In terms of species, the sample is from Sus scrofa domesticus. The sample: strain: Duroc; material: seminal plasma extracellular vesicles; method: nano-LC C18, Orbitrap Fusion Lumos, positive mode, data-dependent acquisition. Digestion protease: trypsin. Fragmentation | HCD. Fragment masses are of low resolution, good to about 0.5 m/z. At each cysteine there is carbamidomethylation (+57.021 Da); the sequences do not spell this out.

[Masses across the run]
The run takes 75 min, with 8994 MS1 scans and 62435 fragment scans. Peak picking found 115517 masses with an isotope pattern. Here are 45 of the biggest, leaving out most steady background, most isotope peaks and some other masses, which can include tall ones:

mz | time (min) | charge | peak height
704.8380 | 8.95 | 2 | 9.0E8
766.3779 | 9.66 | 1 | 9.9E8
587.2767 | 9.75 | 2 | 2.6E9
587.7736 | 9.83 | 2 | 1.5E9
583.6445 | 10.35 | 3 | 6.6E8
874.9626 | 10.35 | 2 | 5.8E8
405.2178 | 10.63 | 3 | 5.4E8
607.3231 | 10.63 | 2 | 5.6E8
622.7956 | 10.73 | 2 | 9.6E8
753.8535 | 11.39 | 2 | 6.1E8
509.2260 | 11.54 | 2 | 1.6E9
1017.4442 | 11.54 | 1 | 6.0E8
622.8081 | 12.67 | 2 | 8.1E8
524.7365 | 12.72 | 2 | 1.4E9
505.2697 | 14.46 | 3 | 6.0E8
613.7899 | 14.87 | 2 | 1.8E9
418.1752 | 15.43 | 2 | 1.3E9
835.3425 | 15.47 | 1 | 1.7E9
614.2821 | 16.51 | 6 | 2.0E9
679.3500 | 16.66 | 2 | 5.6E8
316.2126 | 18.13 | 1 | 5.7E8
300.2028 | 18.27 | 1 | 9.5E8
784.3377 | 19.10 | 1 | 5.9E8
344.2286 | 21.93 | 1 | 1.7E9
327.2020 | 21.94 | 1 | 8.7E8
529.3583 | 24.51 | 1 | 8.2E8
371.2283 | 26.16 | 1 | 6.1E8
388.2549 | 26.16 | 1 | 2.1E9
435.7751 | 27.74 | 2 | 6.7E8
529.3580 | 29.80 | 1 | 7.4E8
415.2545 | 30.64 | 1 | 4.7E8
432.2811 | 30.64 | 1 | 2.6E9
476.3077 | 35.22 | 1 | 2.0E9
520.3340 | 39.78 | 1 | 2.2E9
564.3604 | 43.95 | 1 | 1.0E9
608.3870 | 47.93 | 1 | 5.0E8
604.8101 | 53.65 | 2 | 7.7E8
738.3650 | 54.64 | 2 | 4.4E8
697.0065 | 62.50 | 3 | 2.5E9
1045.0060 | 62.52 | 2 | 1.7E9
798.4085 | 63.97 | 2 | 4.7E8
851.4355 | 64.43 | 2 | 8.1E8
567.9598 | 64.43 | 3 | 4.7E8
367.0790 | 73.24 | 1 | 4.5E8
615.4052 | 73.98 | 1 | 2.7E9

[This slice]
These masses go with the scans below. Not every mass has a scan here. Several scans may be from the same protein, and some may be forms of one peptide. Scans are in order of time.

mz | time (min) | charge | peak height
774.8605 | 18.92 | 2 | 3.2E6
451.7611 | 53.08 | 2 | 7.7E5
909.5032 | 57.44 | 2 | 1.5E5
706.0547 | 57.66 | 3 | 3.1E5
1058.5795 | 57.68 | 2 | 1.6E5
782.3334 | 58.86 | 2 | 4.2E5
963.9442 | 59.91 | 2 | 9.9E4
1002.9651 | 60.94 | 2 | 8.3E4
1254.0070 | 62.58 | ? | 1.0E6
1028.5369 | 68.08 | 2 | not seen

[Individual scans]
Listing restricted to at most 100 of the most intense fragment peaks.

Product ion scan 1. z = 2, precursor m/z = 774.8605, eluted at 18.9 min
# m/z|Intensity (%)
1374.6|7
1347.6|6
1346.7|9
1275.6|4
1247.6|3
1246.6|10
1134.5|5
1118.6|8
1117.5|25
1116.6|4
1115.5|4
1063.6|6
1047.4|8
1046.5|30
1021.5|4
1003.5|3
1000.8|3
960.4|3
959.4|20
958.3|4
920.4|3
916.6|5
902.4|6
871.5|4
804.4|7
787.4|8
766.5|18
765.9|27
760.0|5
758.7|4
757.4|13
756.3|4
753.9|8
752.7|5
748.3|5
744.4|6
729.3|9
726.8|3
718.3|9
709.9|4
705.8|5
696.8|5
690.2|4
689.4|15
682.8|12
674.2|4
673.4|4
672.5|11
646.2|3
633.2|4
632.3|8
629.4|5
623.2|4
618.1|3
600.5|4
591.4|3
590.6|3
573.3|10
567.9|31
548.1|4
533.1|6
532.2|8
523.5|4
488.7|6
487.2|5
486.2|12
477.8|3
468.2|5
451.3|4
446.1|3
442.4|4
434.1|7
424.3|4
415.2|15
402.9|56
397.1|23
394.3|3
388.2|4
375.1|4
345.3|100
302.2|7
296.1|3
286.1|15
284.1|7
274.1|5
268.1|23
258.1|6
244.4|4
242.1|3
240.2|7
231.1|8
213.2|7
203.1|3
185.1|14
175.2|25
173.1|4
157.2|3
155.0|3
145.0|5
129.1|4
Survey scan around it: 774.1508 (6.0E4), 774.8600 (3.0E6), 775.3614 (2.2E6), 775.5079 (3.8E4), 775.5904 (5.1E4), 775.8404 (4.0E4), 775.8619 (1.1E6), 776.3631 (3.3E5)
Best match: [Acetyl]-AATEASGDDVRCVR
Probability: 99%
Source protein: Glycerol-3-phosphate phosphatase (A0A4X1VW71)
Fragment assignments: y1 = 175.2, y5 = 689.4, y6 = 804.4, y8 2+ = 488.7, y9 = 1063.6, y9 2+ = 532.2, y10 = 1134.5, y10 2+ = 567.9, y11 2+ = 632.3, y12 2+ = 682.8, y13 2+ = 718.3, b2 = 185.1, b3 = 286.1, b4 = 415.2, b5 = 486.2, b6 = 573.3, b10 = 959.4, b11 = 1115.5, b12 = 1275.6, b13 = 1374.6, y5-NH3 = 672.5, y6-NH3 = 787.4, y7-NH3 = 902.4, y9-NH3 = 1046.5, y10-NH3 = 1117.5, y11-NH3 = 1246.6, b3-H2O = 268.1, b4-H2O = 397.1, b5-H2O = 468.2, a3 = 258.1, y12-H2O or a13 = 1346.7, prec-H2O 2+ = 765.9, b5 isotope = 487.2, y5-NH3 isotope = 673.4, y5 isotope = 690.2, b10 isotope = 960.4, y9-NH3 isotope = 1047.4, y10-NH3 isotope = 1118.6

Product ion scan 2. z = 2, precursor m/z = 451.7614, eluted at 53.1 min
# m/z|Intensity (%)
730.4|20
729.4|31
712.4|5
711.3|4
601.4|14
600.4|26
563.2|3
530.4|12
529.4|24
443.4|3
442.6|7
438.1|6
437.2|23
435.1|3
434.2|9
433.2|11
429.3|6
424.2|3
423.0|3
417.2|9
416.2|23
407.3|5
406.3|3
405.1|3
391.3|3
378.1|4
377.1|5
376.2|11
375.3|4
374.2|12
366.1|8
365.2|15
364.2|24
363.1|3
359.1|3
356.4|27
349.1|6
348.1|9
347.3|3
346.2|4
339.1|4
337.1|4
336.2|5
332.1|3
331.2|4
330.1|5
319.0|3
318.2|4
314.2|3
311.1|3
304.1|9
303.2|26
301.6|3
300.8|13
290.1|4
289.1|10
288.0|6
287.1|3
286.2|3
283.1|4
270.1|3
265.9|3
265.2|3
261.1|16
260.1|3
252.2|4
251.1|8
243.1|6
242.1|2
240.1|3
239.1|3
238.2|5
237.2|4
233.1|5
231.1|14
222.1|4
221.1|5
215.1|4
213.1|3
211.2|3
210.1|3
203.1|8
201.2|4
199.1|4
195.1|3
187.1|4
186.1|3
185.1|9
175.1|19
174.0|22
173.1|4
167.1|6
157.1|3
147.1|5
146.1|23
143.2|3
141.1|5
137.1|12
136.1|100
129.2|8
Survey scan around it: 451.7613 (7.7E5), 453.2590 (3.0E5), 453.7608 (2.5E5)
Best match: [Acetyl]-MEALLKR
Probability: 99%
Source protein: protein-ribulosamine 3-kinase (A0A8D1JS58)
Fragment assignments: y1 = 175.1, y3 = 416.2, y4 = 529.4, y5 = 600.4, y5 2+ = 300.8, y6 = 729.4, b1 = 174.0, b3 = 374.2, y1-H2O = 157.1, y6-NH3 = 712.4, a1 = 146.1, a3 = 346.2, y2 or b2 = 303.2, b3 isotope = 375.3, y5 isotope = 601.4

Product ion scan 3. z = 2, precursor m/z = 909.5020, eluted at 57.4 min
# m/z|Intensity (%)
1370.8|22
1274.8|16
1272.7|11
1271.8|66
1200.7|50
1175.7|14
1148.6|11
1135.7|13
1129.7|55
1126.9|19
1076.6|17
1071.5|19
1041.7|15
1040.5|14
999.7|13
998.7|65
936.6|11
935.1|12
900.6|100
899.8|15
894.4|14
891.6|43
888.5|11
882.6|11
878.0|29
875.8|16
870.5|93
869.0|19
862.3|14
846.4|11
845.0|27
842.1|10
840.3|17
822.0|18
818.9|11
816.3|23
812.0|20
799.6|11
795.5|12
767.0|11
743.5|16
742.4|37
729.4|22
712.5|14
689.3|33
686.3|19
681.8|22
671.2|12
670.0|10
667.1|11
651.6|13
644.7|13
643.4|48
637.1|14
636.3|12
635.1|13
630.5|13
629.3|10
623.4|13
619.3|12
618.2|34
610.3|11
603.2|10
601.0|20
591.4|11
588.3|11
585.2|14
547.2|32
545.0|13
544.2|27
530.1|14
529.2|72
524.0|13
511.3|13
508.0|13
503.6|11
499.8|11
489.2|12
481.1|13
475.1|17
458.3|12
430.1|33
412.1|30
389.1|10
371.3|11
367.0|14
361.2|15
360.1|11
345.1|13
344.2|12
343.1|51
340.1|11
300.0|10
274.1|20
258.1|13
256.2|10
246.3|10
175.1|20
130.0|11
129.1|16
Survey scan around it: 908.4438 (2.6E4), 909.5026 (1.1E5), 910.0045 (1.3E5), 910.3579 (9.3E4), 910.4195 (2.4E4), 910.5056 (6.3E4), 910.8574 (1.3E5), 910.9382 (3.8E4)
Best match: [Acetyl]-SGSSSVAAMKKVVQQLR
Probability: 99%
Source protein: Uricase (GNG5, A0A8D0QZG0)
Fragment assignments: y1 = 175.1, y4 = 544.2, y5 = 643.4, y6 = 742.4, y7 = 870.5, y8 = 998.7, y8 2+ = 499.8, y9 = 1129.7, y10 = 1200.7, y10 2+ = 601.0, y11 = 1271.8, y12 = 1370.8, y16 2+ = 845.0, b1 = 130.0, b3 = 274.1, b4 = 361.2, b6 = 547.2, b7 = 618.2, b8 = 689.3, b11 = 1076.6, b12 = 1175.7, b3-H2O = 256.2, b4-H2O = 343.1, b5-H2O = 430.1, b6-H2O = 529.2, prec-H2O 2+ = 900.6, b6-H2O isotope = 530.1, y4 isotope = 545.0, b7 isotope = 619.3, y6 isotope = 743.5, y8 isotope = 999.7, y11 isotope = 1272.7

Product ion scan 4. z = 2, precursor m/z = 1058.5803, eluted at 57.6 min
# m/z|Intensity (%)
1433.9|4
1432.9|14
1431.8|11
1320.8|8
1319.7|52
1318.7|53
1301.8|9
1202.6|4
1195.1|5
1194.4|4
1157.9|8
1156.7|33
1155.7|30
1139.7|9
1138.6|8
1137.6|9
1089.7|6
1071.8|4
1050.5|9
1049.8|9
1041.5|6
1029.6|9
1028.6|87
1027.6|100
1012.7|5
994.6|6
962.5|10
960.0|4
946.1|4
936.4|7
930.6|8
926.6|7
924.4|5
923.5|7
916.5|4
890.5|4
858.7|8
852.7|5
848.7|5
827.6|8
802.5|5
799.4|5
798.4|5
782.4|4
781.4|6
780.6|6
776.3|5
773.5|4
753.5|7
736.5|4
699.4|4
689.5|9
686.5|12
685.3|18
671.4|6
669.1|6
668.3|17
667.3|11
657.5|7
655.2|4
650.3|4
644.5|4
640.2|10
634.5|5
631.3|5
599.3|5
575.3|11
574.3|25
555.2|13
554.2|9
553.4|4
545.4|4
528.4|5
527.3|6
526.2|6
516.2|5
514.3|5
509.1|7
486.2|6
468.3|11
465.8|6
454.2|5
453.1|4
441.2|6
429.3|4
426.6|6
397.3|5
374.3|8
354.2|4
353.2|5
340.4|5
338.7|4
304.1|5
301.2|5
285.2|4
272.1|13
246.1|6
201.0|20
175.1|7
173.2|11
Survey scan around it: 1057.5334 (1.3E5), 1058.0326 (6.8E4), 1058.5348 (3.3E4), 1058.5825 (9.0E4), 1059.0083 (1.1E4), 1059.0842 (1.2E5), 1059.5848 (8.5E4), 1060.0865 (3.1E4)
Best match: SLAEGNLLYQPQLDSLKAR
Probability: 99%
Source protein: VPS37B subunit of ESCRT-I (A0A8D1PMR1)
Fragment assignments: y1 = 175.1, y2 = 246.1, y3 = 374.3, y5 = 574.3, y6 = 689.5, y7 = 802.5, y8 = 930.6, y9 = 1027.6, y9 2+ = 514.3, y10 = 1155.7, y11 = 1318.7, y12 = 1431.8, y15 2+ = 858.7, b2 = 201.0, b3 = 272.1, b7 = 685.3, b8 = 798.4, b10 = 1089.7, y6-H2O = 671.4, y10-H2O = 1137.6, b6-H2O = 554.2, b6-NH3 = 555.2, b7-H2O = 667.3, b7-NH3 = 668.3, b8-NH3 = 781.4, a2 = 173.2, prec-H2O 2+ = 1049.8, prec-NH3 2+ = 1050.5, y5 isotope = 575.3, b7-NH3 isotope = 669.1, y11 isotope = 1319.7

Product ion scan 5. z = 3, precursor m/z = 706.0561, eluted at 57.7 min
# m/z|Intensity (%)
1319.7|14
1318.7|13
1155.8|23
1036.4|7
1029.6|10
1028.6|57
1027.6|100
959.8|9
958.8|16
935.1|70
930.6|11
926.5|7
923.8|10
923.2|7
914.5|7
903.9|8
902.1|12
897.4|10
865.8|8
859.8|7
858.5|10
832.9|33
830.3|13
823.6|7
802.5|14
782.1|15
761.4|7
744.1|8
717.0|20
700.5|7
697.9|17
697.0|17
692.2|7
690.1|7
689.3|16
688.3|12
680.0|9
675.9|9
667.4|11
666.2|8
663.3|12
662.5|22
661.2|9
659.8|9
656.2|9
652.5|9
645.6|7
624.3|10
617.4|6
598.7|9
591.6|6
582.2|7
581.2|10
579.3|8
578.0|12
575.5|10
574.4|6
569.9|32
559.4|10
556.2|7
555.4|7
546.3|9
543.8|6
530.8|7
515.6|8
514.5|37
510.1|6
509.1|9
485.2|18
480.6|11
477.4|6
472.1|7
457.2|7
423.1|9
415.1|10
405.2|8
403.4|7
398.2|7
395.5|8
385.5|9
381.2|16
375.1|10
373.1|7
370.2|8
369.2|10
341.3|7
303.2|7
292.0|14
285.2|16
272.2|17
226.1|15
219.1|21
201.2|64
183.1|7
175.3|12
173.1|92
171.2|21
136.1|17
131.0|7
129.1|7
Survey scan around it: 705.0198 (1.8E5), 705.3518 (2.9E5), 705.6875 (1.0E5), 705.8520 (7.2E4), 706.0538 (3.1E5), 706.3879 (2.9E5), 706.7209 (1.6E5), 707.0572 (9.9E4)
The same neutral mass as scan 4, at another charge and at about the same time. The peaks in common include that scan's y6, y7, y8, y9, y9 2+, y10, y11 and y15 2+.
Best match: SLAEGNLLYQPQLDSLKAR
Probability: 99%
Source protein: VPS37B subunit of ESCRT-I (A0A8D1PMR1)
Fragment assignments: y5 = 574.4, y6 = 689.3, y7 = 802.5, y8 = 930.6, y9 = 1027.6, y9 2+ = 514.5, y10 = 1155.8, y11 = 1318.7, y11 2+ = 659.8, y14 2+ = 830.3, y15 2+ = 858.5, y16 2+ = 923.2, y17 2+ = 958.8, b2 = 201.2, b3 = 272.2, b2-H2O = 183.1, b7-H2O = 667.4, a2 = 173.1, imm. Y = 136.1, y6 isotope = 690.1, y9 isotope = 1028.6

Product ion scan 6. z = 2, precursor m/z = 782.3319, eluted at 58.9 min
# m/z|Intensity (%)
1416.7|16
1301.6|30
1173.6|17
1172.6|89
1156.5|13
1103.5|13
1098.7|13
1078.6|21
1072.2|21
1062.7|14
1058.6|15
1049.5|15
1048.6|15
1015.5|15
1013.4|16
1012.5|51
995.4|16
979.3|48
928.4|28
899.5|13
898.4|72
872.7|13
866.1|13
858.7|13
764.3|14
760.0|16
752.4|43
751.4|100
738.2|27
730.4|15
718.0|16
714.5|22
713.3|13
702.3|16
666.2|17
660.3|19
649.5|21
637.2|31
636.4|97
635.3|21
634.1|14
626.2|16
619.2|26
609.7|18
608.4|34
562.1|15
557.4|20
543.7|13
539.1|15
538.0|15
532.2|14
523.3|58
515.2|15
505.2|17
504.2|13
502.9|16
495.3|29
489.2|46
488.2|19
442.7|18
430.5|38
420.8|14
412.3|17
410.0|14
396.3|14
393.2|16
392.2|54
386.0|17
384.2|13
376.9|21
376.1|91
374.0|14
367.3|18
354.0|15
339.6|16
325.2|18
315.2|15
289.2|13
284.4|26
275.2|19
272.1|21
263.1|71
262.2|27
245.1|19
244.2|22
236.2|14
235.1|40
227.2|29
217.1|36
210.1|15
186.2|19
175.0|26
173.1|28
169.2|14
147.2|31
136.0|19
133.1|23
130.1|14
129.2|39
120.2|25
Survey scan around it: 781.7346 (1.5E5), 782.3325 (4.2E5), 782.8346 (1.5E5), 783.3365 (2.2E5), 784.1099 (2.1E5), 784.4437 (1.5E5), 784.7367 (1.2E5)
Best match: FDECNFDFISRN
Probability: 99%
Source protein: CD59 glycoprotein (CD59, O62680)
Fragment assignments: y1 = 133.1, y2 = 289.2, y3 = 376.1, y4 = 489.2, y5 = 636.4, y6 = 751.4, y7 = 898.4, y8 = 1012.5, y9 = 1172.6, y10 = 1301.6, y11 = 1416.7, b2 = 263.1, b3 = 392.2, b5 = 666.2, b7 = 928.4, a2 = 235.1, y3 isotope = 376.9, b3 isotope = 393.2, y5 isotope = 637.2, y6 isotope = 752.4, y7 isotope = 899.5, y8 isotope = 1013.4, y9 isotope = 1173.6

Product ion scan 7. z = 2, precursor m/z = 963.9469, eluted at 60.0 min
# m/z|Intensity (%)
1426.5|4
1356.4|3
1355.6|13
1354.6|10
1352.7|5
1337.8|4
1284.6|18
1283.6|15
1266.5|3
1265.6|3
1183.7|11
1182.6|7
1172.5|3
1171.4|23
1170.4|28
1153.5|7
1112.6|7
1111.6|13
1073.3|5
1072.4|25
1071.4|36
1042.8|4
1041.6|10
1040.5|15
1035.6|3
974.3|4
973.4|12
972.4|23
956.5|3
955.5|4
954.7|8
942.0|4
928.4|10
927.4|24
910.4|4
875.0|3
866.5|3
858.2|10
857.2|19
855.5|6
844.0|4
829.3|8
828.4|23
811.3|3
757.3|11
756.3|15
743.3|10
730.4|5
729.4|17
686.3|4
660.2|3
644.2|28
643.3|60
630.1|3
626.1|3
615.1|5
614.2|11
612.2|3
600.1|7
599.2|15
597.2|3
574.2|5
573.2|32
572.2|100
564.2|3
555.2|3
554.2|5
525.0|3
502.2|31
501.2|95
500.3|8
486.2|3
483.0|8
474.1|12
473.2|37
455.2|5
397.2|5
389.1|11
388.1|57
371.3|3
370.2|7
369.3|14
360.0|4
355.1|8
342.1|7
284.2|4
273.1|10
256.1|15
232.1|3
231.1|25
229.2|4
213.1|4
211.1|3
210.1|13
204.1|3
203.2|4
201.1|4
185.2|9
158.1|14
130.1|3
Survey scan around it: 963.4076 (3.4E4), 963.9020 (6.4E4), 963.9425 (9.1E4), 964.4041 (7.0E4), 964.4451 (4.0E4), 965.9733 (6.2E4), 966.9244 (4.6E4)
Best match: unknown

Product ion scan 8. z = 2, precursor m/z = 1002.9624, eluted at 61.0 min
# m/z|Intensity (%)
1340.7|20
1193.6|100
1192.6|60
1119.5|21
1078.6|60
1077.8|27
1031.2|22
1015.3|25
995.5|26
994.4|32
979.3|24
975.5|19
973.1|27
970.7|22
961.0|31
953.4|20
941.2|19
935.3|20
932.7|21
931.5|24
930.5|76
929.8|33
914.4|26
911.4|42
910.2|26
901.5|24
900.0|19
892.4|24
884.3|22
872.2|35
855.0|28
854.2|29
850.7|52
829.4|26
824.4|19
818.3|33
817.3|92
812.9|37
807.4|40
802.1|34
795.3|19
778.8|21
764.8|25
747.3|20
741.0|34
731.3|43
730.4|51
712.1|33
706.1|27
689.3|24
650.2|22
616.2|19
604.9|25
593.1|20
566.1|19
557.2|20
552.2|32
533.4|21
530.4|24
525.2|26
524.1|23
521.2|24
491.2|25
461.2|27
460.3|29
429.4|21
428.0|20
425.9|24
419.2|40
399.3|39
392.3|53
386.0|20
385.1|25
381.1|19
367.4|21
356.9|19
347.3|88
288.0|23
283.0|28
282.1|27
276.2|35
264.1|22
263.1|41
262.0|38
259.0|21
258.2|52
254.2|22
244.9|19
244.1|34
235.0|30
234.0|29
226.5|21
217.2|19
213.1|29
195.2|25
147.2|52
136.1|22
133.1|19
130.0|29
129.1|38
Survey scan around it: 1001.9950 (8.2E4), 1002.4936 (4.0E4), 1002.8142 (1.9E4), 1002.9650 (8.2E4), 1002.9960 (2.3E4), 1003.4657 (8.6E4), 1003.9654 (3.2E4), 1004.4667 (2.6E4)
Relative to scan 6, this peptide measures about 441.26 Da heavier. The peaks in common include scan 6's b2 and b3. Shifted by that mass: that scan's y2 to 730.4 (y6 here), y3 to 817.3 (y7 here), y4 to 930.5 (y8 here), y6 to 1192.6 (y10 here).
Best match: FDECNFDFISRNLAEK
Probability: 99%
Source protein: CD59 glycoprotein (CD59, O62680)
Fragment assignments: y1 = 147.2, y2 = 276.2, y3 = 347.3, y4 = 460.3, y6 = 730.4, y7 = 817.3, y8 = 930.5, y10 = 1192.6, y13 2+ = 807.4, y14 2+ = 872.2, b2 = 263.1, b3 = 392.3, b4 = 552.2, y1-H2O = 129.1, b6-H2O = 795.3, b7-H2O = 910.2, b7-NH3 = 911.4, y15 2+ or b15 2+ = 929.8, y7 isotope = 818.3, y8 isotope = 931.5

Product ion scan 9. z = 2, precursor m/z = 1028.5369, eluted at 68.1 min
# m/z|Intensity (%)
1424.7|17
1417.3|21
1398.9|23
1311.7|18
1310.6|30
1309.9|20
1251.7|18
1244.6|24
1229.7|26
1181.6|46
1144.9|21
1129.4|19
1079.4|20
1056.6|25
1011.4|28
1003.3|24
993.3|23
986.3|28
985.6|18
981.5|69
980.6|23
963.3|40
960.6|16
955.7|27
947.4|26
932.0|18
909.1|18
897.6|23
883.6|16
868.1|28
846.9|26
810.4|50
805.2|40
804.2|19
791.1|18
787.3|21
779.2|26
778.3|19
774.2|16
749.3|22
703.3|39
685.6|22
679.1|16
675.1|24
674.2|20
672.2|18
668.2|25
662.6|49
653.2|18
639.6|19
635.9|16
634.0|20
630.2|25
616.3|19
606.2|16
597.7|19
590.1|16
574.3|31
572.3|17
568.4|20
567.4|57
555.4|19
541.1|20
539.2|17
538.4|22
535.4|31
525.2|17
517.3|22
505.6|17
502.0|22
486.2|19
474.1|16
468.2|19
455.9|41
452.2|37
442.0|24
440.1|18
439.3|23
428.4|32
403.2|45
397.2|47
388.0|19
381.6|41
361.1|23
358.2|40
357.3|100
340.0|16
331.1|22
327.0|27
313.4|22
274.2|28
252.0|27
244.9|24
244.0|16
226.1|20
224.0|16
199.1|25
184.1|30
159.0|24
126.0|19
Best match: GTDECAIESIAVAATPIPKL
Probability: 95%
Source protein: Dipeptidyl peptidase 1 (A0A8D1JRG7)
Fragment assignments: y3 = 357.3, y5 = 567.4, y8 = 810.4, y10 = 980.6, y13 = 1309.9, b2 = 159.0, b3 = 274.2, b4 = 403.2, b6 = 634.0, b9 = 963.3, b6-H2O = 616.3, b11-H2O = 1129.4, a6 = 606.2, y5 isotope = 568.4

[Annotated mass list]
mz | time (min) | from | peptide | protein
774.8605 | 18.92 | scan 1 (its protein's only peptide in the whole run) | [Acetyl]-AATEASGDDVRCVR | Glycerol-3-phosphate phosphatase (A0A4X1VW71) (rests on one peptide)
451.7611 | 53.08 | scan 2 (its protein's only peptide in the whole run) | [Acetyl]-MEALLKR | protein-ribulosamine 3-kinase (A0A8D1JS58) (rests on one peptide)
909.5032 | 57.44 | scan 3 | [Acetyl]-SGSSSVAAMKKVVQQLR | GNG5
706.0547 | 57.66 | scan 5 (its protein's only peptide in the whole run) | SLAEGNLLYQPQLDSLKAR | VPS37B subunit of ESCRT-I (A0A8D1PMR1) (rests on one peptide)
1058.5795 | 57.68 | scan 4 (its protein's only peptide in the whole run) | SLAEGNLLYQPQLDSLKAR | VPS37B subunit of ESCRT-I (A0A8D1PMR1) (rests on one peptide)
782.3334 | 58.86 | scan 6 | FDECNFDFISRN | CD59
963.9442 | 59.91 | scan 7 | unknown | -
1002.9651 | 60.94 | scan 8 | FDECNFDFISRNLAEK | CD59
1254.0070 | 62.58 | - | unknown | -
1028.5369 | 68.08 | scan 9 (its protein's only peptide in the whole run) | GTDECAIESIAVAATPIPKL | Dipeptidyl peptidase 1 (A0A8D1JRG7) (rests on one peptide)

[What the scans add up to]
- Scans 6 and 8: 2 peptides of CD59 glycoprotein (CD59, O62680). These scans cover residues 68-83 of its 123 residues.